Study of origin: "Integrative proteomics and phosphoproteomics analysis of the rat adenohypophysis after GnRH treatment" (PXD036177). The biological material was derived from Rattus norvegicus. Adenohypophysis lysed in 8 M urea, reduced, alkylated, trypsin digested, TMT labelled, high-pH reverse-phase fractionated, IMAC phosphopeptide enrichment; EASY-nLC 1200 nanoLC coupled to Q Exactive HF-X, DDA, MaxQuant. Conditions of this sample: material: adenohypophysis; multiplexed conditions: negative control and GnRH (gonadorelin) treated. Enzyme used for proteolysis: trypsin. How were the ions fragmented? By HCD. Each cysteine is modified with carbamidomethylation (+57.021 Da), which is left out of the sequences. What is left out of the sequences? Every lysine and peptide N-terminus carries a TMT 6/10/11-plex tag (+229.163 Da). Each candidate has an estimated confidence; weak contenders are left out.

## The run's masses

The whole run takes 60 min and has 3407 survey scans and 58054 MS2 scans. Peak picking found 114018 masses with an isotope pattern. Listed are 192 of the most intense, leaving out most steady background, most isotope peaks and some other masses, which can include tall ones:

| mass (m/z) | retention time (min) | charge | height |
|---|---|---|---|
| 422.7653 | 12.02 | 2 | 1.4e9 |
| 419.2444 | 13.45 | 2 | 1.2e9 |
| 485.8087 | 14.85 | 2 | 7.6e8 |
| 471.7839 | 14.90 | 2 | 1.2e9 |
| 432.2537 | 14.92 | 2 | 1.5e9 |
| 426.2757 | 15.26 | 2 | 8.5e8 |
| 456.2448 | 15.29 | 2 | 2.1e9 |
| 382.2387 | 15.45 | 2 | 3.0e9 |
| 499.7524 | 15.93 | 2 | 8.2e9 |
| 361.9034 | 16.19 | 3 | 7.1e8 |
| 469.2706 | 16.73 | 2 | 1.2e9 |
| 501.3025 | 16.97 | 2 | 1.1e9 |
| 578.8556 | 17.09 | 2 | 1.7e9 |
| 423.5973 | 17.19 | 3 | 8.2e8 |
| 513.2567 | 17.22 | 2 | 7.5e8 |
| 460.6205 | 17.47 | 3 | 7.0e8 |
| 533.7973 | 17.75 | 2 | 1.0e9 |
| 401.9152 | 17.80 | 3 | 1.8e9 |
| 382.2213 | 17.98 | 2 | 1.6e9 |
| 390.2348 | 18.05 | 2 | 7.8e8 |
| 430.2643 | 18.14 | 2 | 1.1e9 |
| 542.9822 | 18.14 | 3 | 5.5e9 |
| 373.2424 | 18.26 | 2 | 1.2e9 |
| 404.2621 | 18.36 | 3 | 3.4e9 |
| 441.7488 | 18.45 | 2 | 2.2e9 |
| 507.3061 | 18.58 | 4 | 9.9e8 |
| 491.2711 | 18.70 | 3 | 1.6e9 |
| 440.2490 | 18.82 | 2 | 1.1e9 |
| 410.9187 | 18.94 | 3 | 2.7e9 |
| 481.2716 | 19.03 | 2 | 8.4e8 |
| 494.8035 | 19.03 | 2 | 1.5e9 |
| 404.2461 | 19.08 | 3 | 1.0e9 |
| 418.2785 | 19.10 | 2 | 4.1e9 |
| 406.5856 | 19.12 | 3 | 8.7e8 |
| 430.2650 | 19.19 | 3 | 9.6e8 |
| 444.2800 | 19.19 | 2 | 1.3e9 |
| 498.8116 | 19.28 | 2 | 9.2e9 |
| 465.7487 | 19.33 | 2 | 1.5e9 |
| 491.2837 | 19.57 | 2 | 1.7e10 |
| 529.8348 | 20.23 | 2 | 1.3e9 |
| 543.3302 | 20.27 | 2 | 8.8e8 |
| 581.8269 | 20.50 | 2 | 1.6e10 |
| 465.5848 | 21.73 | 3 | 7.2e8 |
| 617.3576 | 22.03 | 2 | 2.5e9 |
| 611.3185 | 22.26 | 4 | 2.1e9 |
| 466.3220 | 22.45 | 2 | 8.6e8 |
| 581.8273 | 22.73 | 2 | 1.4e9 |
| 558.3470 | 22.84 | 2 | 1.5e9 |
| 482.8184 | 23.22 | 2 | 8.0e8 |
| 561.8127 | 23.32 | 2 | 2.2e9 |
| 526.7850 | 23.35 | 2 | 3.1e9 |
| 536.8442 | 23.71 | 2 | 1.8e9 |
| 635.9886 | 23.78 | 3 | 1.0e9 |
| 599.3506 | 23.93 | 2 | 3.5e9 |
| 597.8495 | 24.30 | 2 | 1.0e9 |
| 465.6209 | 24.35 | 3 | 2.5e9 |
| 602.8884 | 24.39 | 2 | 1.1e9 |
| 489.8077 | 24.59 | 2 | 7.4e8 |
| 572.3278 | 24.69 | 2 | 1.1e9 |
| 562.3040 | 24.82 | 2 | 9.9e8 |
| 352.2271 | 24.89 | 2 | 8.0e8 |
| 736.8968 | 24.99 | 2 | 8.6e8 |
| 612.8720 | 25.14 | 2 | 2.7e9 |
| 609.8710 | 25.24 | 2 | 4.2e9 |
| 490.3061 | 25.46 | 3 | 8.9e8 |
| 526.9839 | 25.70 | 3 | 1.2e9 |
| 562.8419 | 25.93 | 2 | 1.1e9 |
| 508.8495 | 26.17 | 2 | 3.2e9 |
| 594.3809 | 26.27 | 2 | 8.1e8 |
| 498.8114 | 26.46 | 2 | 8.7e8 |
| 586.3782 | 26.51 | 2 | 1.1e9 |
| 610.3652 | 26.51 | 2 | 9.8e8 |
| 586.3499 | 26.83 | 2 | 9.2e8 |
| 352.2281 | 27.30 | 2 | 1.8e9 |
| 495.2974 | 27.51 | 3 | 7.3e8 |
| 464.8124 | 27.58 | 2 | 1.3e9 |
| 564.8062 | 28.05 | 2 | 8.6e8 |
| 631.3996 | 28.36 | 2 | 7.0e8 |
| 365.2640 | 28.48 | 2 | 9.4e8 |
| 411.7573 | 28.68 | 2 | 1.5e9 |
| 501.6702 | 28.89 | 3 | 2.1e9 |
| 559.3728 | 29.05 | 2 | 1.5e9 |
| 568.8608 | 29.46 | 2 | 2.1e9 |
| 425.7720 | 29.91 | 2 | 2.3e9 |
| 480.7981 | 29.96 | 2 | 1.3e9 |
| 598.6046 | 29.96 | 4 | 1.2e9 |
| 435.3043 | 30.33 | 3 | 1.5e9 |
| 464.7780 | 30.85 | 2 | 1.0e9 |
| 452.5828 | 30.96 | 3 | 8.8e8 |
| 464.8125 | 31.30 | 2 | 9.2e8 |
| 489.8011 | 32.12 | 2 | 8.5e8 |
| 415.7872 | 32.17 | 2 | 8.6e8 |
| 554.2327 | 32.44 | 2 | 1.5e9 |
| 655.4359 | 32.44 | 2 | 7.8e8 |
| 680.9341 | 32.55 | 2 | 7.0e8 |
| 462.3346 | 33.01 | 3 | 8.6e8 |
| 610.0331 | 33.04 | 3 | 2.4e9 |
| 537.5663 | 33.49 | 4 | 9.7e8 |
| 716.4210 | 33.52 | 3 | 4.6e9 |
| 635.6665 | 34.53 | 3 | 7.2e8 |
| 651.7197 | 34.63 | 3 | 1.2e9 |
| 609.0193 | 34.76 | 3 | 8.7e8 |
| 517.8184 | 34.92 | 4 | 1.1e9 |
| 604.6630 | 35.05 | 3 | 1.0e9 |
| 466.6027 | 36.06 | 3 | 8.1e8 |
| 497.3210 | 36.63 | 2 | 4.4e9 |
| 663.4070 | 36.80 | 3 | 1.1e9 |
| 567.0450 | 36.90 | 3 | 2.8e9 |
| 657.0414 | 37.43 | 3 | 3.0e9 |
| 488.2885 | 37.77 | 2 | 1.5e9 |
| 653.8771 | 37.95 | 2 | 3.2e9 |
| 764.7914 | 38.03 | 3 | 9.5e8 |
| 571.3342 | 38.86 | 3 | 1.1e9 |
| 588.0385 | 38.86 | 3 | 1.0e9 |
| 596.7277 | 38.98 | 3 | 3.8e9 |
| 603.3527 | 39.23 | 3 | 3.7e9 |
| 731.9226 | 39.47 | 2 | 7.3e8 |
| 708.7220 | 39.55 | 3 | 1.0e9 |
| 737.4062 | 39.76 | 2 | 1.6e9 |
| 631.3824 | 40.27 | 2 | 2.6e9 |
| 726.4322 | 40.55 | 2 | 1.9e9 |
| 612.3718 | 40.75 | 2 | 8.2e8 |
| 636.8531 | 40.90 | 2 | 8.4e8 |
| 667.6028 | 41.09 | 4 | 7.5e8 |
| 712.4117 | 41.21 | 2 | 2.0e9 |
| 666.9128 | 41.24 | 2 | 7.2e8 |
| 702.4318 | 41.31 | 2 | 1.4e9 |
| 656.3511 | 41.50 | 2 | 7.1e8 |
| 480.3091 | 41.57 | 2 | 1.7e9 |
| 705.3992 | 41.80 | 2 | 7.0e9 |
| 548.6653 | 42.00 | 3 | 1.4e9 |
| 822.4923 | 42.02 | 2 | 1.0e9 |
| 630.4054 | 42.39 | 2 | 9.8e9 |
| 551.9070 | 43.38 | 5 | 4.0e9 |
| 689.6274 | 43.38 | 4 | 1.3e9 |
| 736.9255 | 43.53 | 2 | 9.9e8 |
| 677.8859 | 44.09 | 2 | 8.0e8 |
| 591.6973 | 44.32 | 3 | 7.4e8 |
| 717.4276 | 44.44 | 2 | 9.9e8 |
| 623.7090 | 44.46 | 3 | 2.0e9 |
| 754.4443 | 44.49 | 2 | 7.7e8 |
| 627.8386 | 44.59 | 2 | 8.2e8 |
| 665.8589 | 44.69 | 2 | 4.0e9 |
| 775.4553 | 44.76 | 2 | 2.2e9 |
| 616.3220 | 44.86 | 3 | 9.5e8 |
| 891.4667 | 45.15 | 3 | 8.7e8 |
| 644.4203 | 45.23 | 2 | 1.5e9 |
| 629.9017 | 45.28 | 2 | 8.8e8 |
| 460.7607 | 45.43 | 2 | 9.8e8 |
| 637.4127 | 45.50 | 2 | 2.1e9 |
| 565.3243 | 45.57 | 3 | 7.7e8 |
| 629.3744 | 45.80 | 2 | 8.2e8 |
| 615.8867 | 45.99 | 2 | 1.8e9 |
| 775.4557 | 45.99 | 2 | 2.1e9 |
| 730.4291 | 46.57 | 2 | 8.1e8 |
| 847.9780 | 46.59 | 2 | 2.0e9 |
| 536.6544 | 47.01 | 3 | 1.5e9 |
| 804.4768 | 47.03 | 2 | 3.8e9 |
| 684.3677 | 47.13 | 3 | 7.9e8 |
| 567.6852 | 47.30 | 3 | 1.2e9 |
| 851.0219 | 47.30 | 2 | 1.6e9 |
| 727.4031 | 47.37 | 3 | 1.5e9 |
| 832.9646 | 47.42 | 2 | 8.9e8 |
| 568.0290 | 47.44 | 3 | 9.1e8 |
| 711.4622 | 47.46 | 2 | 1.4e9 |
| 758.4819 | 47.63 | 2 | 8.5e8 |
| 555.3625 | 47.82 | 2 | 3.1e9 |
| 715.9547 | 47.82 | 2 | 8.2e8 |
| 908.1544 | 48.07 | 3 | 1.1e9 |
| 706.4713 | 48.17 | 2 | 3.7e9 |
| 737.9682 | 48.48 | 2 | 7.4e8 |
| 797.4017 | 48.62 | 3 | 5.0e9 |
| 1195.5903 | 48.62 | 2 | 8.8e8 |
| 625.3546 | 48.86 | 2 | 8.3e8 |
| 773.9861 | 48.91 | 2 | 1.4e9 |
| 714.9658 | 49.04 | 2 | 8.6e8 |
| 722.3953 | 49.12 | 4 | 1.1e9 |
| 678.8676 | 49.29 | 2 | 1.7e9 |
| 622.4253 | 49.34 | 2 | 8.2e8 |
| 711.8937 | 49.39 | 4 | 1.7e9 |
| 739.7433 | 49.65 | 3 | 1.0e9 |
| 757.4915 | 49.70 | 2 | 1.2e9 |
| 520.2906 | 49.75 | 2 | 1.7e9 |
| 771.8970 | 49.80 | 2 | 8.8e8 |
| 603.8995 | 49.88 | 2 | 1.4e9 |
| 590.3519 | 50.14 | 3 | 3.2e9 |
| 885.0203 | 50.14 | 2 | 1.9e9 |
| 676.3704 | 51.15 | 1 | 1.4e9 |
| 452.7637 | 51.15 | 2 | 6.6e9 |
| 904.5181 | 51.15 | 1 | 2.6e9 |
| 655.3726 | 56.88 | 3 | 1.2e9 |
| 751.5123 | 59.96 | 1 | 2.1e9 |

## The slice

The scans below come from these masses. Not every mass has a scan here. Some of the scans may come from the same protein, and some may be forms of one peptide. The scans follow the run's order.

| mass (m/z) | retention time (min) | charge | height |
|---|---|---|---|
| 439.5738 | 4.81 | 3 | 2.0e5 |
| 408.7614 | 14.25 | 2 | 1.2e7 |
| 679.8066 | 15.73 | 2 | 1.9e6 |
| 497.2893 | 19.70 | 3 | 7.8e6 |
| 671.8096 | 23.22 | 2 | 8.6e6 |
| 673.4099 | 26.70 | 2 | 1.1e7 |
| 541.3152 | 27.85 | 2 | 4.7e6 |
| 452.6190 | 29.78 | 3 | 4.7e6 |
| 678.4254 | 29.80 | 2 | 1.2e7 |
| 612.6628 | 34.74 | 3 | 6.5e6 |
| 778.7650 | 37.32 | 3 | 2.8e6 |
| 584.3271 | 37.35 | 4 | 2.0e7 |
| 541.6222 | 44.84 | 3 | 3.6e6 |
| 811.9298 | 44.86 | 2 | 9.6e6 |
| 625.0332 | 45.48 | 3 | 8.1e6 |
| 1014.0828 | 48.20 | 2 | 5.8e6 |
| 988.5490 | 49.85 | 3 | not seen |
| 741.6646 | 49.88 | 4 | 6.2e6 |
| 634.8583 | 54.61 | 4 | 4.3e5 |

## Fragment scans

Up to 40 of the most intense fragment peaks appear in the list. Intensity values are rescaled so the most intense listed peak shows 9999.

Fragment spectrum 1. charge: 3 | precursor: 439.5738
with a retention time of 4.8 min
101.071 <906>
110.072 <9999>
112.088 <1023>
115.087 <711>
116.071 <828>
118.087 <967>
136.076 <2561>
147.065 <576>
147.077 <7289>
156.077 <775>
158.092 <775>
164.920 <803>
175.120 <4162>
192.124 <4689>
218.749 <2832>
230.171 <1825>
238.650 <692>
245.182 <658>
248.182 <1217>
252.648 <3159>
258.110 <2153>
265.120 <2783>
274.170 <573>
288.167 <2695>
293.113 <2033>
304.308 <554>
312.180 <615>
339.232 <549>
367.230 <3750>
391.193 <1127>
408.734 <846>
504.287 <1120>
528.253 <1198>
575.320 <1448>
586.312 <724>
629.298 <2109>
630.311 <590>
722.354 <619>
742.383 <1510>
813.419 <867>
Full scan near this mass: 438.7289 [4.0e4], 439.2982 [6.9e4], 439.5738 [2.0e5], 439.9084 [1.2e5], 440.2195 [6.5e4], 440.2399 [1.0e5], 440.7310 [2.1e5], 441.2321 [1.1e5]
Assigned peaks:
y1: 175.12
y3: 391.19
y4: 528.25
y5: 629.30
y6: 742.38
y7: 813.42
b1: 367.23
b2: 504.29
b2++: 252.65
b3: 575.32
b3++: 288.17
y1-NH3: 158.09
a1: 339.23
immonium H: 110.07
immonium R-NH3: 112.09
whole tag: 230.17
Top candidate: HHALTHTDR, 99%
Protein: Zinc finger protein 142 (Zfp142, A0A0G2JVD5)

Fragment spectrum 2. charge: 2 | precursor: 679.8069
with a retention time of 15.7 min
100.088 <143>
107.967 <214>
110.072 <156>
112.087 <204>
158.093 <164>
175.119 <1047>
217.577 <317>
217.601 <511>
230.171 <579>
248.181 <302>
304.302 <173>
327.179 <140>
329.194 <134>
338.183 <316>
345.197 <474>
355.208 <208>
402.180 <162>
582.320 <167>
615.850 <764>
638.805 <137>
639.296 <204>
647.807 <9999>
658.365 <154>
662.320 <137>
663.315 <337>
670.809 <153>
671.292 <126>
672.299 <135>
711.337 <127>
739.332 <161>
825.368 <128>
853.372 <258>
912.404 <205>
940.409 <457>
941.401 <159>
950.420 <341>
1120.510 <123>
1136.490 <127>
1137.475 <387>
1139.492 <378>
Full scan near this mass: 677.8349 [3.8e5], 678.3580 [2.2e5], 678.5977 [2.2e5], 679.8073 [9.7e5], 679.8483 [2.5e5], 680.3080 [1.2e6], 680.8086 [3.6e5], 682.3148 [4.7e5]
Assigned peaks:
y1: 175.12
b1: 345.20
b4: 739.33
b5: 853.37
b6: 940.41
y1-NH3: 158.09
y3-CH4SO: 355.21
y3-NH3: 402.18
y8-CH4SO: 950.42
a4: 711.34
a6: 912.40
parent-CH4SO++: 647.81
parent-H2O++: 670.81
parent-NH3++: 671.29
immonium R-NH3: 112.09
whole tag: 230.17
Top candidate: DSCFNSPM(ox)R, 90%
Protein: Interleukin-1 receptor accessory protein (Il1rap, Q63621)

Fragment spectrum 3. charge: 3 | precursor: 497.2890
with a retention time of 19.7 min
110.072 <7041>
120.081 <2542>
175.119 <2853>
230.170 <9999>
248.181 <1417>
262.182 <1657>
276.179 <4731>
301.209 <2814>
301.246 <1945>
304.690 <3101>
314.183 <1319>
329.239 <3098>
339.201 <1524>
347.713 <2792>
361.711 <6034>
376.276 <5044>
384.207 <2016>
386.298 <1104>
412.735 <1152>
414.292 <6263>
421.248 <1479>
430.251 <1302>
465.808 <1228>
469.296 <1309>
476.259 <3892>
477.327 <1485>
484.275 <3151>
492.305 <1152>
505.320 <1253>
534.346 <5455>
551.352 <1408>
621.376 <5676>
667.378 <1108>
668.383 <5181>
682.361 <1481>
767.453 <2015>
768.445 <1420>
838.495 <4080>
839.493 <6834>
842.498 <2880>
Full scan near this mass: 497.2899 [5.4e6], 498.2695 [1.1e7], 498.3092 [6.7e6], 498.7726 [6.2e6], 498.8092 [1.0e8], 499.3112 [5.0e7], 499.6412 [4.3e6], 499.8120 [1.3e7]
Assigned peaks:
y1: 376.28
y2: 477.33
y3: 534.35
y4: 621.38
y5: 768.45
b1: 301.21
b2: 414.29
b3: 551.35
b3++: 276.18
b4++: 304.69
b5++: 361.71
a2: 386.30
immonium H: 110.07
immonium F: 120.08
whole tag: 230.17
Top candidate: AIHGNFSGTK, 99%
Protein: Splicing factor 3B subunit 3 (Sf3b3, E9PT66)

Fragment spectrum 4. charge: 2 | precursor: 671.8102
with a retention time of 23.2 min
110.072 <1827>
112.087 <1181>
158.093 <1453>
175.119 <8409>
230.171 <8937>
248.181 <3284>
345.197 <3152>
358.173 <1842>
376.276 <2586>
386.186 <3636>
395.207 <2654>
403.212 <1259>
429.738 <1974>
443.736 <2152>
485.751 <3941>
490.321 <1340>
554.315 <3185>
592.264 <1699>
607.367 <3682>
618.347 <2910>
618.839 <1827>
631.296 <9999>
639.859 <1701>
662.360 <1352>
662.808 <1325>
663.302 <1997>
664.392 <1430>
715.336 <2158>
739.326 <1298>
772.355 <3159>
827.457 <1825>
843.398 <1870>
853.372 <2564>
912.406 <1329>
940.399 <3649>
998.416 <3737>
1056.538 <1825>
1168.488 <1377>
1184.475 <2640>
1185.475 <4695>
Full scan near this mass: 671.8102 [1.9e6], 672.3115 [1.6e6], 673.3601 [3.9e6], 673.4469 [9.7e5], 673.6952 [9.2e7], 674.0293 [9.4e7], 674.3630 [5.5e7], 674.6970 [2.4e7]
Compared with scan 2, this peptide measures about 15.99 Da lighter. Recurring here: that scan's b1, b4, b5, b6 and y1.
Assigned peaks:
y1: 175.12
y3: 403.21
y8: 998.42
b1: 345.20
b3: 592.26
b4: 739.33
b5: 853.37
b6: 940.40
b8: 1168.49
y1-NH3: 158.09
y3-NH3: 386.19
a6: 912.41
parent-H2O++: 662.81
parent-NH3++: 663.30
immonium R-NH3: 112.09
whole tag: 230.17
Top candidate: DSCFNSPMR, 99%
Protein: Interleukin-1 receptor accessory protein (Il1rap, Q63621)

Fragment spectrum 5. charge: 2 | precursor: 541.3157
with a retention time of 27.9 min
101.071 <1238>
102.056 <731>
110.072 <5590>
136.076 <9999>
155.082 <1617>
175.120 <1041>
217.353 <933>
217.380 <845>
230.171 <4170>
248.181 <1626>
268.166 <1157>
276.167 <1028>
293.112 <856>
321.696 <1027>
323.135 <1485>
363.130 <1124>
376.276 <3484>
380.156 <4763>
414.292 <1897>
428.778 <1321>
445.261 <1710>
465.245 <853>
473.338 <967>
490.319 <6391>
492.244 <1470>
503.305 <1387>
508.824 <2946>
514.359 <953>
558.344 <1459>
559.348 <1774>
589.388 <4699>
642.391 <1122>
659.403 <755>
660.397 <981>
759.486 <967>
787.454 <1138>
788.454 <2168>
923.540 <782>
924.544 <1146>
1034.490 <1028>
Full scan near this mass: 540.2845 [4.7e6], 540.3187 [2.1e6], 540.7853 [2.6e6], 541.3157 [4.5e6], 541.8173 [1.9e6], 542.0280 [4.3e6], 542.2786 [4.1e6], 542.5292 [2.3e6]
Assigned peaks: no assignments
Top candidate: no peptide assigned

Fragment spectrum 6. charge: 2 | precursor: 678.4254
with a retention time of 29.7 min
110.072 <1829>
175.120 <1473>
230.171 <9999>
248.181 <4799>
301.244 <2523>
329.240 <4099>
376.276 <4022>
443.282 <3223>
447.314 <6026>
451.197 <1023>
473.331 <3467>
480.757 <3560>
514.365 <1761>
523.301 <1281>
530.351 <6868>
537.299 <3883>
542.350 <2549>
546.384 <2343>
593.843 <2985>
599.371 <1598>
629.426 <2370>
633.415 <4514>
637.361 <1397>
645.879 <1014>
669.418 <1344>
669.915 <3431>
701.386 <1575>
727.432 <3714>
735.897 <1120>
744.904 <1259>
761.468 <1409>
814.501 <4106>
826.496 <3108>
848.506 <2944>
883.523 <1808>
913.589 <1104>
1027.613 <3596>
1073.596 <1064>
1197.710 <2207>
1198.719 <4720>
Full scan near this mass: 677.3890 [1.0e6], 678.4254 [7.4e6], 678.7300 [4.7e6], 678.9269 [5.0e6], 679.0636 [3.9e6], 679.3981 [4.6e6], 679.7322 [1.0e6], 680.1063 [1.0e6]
Assigned peaks:
y1: 376.28
y2: 473.33
y3: 530.35
y4: 629.43
y6: 814.50
y8: 1027.61
b1: 329.24
b2: 443.28
b3: 542.35
b4: 599.37
b5: 727.43
b6: 826.50
b7: 883.52
a1: 301.24
parent-H2O++: 669.42
parent-NH3++: 669.92
whole tag: 230.17
Top candidate: VNVGQVGPK, 99%
Protein: Thrombospondin type-1 domain-containing protein 7A (Thsd7a, F1MA97)
Another precursor seems to contribute: RGNNTTSLLSQSVAK, charge 3, m/z 678.73; its peaks: y2 447.31, y3 546.38, y4 633.42, y6 848.51, b8 1073.60

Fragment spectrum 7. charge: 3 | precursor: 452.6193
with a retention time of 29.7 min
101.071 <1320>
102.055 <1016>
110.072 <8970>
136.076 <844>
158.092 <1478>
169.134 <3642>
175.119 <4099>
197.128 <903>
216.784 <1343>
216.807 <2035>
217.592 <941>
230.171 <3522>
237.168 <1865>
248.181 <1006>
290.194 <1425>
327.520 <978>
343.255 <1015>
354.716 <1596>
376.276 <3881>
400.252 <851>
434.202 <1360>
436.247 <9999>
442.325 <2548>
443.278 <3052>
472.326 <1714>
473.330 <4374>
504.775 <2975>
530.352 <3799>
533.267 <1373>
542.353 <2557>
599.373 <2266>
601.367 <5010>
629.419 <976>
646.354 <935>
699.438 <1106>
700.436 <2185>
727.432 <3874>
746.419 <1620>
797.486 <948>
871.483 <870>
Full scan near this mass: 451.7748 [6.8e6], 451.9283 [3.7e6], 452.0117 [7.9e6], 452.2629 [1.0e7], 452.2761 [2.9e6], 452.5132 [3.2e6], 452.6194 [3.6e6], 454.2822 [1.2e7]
The same neutral mass as scan 6, at another charge and at about the same time. The peaks in common include scan 6's b2, b3, b4, b5, y1, y2, y3 and y4.
Assigned peaks:
y1: 376.28
y2: 473.33
y2++: 237.17
y3: 530.35
y4: 629.42
b2: 443.28
b3: 542.35
b4: 599.37
b5: 727.43
a5: 699.44
immonium Q: 101.07
whole tag: 230.17
Top candidate: VNVGQVGPK, 99%
Protein: Thrombospondin type-1 domain-containing protein 7A (Thsd7a, F1MA97)

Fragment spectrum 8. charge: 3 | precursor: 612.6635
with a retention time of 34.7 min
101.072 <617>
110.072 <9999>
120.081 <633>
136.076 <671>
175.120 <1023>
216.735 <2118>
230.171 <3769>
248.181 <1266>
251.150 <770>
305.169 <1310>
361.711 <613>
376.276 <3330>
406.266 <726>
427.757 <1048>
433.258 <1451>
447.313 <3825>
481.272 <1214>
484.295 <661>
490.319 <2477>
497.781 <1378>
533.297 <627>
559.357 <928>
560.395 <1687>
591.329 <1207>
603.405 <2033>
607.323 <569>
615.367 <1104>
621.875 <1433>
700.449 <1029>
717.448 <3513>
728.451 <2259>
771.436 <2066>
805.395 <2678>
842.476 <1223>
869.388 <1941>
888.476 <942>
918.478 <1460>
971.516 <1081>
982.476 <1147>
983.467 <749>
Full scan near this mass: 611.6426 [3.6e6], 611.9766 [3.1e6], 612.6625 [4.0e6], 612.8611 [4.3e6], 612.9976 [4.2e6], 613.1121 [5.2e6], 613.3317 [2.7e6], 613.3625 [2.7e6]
Assigned peaks:
y1: 376.28
y2: 490.32
y3: 603.41
y4: 717.45
y5++: 427.76
y6++: 484.30
b5: 869.39
b6: 982.48
y7-NH3++: 533.30
b5-CH4SO: 805.40
b6-CH4SO: 918.48
parent-CH4SO+++: 591.33
immonium H: 110.07
immonium F: 120.08
whole tag: 230.17
Top candidate: M(ox)FTEDLHNLNK, 99%
Protein: Large ribosomal subunit protein mL51 (Mrpl51, A0ABK0LVP0)

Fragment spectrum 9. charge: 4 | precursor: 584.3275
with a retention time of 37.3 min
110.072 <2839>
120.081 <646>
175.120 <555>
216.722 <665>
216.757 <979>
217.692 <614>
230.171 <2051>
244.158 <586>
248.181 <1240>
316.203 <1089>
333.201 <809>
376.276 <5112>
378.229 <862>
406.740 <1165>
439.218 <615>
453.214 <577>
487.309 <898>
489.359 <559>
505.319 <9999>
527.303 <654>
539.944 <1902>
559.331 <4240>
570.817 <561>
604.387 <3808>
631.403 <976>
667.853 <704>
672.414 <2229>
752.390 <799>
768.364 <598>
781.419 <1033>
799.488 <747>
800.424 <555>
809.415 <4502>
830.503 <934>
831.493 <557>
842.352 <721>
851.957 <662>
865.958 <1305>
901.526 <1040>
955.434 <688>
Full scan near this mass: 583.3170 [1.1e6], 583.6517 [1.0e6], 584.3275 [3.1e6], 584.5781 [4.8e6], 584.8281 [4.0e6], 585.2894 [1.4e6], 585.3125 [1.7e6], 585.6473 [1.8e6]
Assigned peaks:
y1: 376.28
y2: 505.32
y3: 604.39
y8++: 570.82
y10++: 667.85
y13++: 781.42
b3: 559.33
b4: 672.41
b7: 901.53
b13++: 752.39
b14++: 809.42
b14+++: 539.94
b15++: 865.96
y2-H2O: 487.31
y2-H2O++: 244.16
immonium H: 110.07
whole tag: 230.17
Top candidate: TLDLTGAVGHHGDNLVEK, 99%
Protein: Sec1 family domain containing 2 (Scfd2, Q5U2R9)

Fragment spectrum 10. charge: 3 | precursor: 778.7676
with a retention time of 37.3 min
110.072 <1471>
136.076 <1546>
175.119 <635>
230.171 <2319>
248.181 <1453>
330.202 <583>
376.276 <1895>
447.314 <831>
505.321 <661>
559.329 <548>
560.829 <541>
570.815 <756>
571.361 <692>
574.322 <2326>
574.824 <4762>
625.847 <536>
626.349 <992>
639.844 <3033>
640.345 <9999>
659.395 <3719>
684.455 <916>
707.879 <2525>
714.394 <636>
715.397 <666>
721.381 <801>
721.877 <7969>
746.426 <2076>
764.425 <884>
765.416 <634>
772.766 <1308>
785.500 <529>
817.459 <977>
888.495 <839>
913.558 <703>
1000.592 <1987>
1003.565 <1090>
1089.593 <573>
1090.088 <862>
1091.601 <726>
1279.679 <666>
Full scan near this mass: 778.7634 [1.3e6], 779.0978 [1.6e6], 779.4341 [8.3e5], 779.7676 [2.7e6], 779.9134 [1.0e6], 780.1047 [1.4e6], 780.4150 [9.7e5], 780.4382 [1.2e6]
The same neutral mass as scan 9, in a different charge state and at about the same time. The peaks in common include that scan's b3, y1, y2 and y8++.
Assigned peaks:
y1: 376.28
y2: 505.32
y7: 1003.57
y8++: 570.82
y15++: 888.50
b3: 559.33
b8: 1000.59
parent-H2O+++: 772.77
immonium H: 110.07
whole tag: 230.17
Top candidate: TLDLTGAVGHHGDNLVEK, 90%
Protein: Sec1 family domain containing 2 (Scfd2, Q5U2R9)
Another precursor seems to contribute: EIVLTQSPTTM(ox)AASPGEK, charge 3, m/z 778.76; its peaks: y4 659.40, b4 684.46, y5 746.43, b5 785.50, y6 817.46, b6 913.56

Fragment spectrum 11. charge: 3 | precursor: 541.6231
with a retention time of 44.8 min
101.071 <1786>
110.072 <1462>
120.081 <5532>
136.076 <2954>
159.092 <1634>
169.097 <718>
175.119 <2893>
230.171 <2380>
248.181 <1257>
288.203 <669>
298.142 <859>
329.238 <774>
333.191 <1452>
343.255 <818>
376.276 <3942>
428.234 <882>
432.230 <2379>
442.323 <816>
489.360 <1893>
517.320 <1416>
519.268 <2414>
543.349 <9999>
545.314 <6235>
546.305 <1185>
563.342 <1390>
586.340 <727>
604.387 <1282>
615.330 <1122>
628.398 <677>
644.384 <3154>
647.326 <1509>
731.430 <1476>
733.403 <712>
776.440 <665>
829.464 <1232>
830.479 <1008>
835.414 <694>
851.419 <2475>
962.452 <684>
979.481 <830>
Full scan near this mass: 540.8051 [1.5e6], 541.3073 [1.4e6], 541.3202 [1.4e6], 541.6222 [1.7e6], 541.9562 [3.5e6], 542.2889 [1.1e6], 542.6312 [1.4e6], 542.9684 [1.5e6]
Assigned peaks:
y1: 175.12
y3: 333.19
y4: 519.27
y5: 647.33
y7: 851.42
y8: 979.48
b2: 432.23
b3: 545.31
b4: 644.38
b6: 829.46
y8-NH3: 962.45
a3: 517.32
immonium Q: 101.07
immonium F: 120.08
immonium W: 159.09
whole tag: 230.17
Top candidate: DSIVQGFQWGTR, 99%
Protein: 116 kDa U5 small nuclear ribonucleoprotein component (Eftud2, F1LM66)

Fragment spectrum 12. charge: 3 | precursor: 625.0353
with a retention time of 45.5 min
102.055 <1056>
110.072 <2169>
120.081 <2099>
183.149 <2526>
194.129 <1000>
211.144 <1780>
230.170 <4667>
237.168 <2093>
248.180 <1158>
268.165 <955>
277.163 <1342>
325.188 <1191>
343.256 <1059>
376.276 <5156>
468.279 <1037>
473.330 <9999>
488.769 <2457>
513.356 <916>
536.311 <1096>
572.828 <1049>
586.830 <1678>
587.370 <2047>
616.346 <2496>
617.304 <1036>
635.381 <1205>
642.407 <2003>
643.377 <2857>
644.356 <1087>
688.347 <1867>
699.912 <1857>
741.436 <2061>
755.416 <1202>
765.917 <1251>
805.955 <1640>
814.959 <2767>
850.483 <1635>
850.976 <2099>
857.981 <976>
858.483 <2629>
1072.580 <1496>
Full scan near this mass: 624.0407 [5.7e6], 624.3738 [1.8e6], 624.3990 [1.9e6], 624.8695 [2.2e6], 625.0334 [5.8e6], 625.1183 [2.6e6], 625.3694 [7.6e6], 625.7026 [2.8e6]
Assigned peaks:
y1: 376.28
y2: 473.33
y2++: 237.17
y9++: 616.35
y12++: 765.92
b1: 343.26
b3: 513.36
b4: 642.41
immonium E: 102.06
whole tag: 230.17
Top candidate: IAVEPVNPSELPK with a sodium ion in place of a proton (+21.982 Da) (unlocalised), 35%
Protein: 116 kDa U5 small nuclear ribonucleoprotein component (Eftud2, F1LM66), if the peptide is right

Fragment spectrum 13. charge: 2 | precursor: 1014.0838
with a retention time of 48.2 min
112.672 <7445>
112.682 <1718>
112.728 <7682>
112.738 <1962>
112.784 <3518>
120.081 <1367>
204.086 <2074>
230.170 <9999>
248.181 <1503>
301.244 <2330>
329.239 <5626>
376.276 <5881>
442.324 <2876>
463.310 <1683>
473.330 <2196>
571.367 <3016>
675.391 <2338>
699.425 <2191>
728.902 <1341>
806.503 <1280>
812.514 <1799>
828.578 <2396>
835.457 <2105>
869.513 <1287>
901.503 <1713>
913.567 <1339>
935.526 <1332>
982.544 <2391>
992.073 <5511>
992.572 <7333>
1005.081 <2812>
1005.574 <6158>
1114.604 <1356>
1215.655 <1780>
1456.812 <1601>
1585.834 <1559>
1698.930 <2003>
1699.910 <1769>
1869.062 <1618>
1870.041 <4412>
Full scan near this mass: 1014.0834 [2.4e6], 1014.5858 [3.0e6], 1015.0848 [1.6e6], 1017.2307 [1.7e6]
Assigned peaks: no assignments
Top candidate: unidentified

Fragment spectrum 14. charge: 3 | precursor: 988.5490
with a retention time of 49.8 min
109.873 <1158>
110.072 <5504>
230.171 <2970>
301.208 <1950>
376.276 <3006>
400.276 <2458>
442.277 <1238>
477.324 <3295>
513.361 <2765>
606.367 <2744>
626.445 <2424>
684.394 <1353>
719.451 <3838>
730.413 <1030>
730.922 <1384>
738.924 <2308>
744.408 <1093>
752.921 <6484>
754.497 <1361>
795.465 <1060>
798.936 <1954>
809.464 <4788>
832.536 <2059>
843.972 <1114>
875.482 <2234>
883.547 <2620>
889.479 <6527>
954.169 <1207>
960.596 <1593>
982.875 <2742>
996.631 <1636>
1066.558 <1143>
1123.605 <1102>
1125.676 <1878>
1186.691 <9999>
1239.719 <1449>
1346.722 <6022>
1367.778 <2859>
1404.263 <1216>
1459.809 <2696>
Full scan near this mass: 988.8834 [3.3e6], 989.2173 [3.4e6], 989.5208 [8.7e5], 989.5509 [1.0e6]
Assigned peaks:
y1: 376.28
y2: 477.32
y3: 606.37
y4: 719.45
y5: 832.54
y6: 960.60
y8: 1186.69
y9: 1346.72
y10: 1459.81
y10++: 730.41
y11++: 798.94
b1: 301.21
b2: 400.28
b3: 513.36
b4: 626.45
b5: 754.50
b6: 883.55
b7: 996.63
b8: 1125.68
b9: 1239.72
b10: 1367.78
b11++: 752.92
b12++: 809.46
b13++: 889.48
b16++: 1066.56
b11-NH3++: 744.41
parent-NH3+++: 982.88
immonium H: 110.07
whole tag: 230.17
Top candidate: AVIIQELENQHLCPEQILETK, 99%
Protein: Thrombospondin type-1 domain-containing protein 7A (Thsd7a, F1MA97)

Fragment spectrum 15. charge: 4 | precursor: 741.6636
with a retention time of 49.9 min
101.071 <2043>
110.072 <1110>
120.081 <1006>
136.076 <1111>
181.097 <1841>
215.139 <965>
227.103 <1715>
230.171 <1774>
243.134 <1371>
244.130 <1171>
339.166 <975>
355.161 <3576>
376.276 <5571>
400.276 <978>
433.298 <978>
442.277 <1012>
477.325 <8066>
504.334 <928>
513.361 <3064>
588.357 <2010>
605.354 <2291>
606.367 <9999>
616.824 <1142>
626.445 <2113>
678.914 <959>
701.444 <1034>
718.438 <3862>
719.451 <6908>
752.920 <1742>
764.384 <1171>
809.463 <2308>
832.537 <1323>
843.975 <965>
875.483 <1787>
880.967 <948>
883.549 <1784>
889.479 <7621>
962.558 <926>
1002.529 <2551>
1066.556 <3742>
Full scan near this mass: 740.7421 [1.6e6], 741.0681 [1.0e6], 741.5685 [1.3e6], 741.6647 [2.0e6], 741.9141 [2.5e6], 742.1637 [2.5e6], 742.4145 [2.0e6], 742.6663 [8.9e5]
The same neutral mass as scan 14, in a different charge state and at about the same time. Shared peaks include that scan's b12++, b13++, b16++, y1, y2, y3, y4 and y5.
Assigned peaks:
y1: 376.28
y2: 477.33
y3: 606.37
y4: 719.45
y5: 832.54
b2: 400.28
b3: 513.36
b4: 626.45
b6: 883.55
b11++: 752.92
b12++: 809.46
b13++: 889.48
b15++: 1002.53
b16++: 1066.56
y3-H2O: 588.36
y4-H2O: 701.44
b13-NH3++: 880.97
internal-EL-CO: 215.14
internal-PE: 227.10
internal-EL: 243.13
internal-PEQ: 355.16
immonium Q: 101.07
immonium H: 110.07
whole tag: 230.17
Top candidate: AVIIQELENQHLCPEQILETK, 99%
Protein: Thrombospondin type-1 domain-containing protein 7A (Thsd7a, F1MA97)

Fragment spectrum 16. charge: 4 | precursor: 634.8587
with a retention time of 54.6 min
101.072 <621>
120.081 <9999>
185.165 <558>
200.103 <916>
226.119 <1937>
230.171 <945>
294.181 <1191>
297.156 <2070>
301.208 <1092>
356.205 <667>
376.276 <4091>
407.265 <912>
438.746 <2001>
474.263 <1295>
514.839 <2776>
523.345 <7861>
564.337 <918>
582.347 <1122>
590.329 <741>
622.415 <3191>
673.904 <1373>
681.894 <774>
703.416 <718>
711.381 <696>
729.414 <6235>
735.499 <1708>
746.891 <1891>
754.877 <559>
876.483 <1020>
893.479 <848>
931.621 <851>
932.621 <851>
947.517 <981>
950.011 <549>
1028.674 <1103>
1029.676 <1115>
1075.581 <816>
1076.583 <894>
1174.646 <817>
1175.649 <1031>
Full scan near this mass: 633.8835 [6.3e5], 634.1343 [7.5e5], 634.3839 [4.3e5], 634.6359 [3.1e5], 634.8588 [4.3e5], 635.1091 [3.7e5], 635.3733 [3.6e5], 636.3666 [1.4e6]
Assigned peaks: no assignments
Top candidate: none found

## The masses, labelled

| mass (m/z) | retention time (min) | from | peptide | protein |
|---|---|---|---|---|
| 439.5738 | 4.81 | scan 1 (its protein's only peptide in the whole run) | HHALTHTDR | Zfp142 (rests on one peptide) |
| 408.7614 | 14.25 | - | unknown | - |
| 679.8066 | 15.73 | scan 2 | DSCFNSPM(ox)R | Il1rap |
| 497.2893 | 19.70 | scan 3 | AIHGNFSGTK | Sf3b3 |
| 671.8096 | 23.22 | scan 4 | DSCFNSPMR | Il1rap |
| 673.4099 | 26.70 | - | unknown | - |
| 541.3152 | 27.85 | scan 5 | unknown | - |
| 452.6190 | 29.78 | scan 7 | VNVGQVGPK | Thsd7a |
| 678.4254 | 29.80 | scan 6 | VNVGQVGPK | Thsd7a |
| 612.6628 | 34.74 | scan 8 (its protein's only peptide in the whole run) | M(ox)FTEDLHNLNK | Mrpl51 (rests on one peptide) |
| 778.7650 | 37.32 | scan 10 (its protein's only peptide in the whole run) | TLDLTGAVGHHGDNLVEK | Scfd2 (rests on one peptide) |
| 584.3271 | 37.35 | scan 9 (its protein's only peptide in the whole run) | TLDLTGAVGHHGDNLVEK | Scfd2 (rests on one peptide) |
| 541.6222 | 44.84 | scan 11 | DSIVQGFQWGTR | Eftud2 |
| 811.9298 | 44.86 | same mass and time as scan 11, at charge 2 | DSIVQGFQWGTR | Eftud2 |
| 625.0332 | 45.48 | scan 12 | IAVEPVNPSELPK with a sodium ion in place of a proton (+21.982 Da); the site is not settled (only a guess) | Eftud2, if the peptide is right |
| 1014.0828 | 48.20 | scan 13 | unknown | - |
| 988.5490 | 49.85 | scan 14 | AVIIQELENQHLCPEQILETK | Thsd7a |
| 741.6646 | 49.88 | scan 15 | AVIIQELENQHLCPEQILETK | Thsd7a |
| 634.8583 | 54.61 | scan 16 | unknown | - |

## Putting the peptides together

- Scans 6, 7, 14 and 15: 2 peptides of Thrombospondin type-1 domain-containing protein 7A (Thsd7a, F1MA97). These scans cover residues 731-739 and 1436-1456 of its 1645 residues.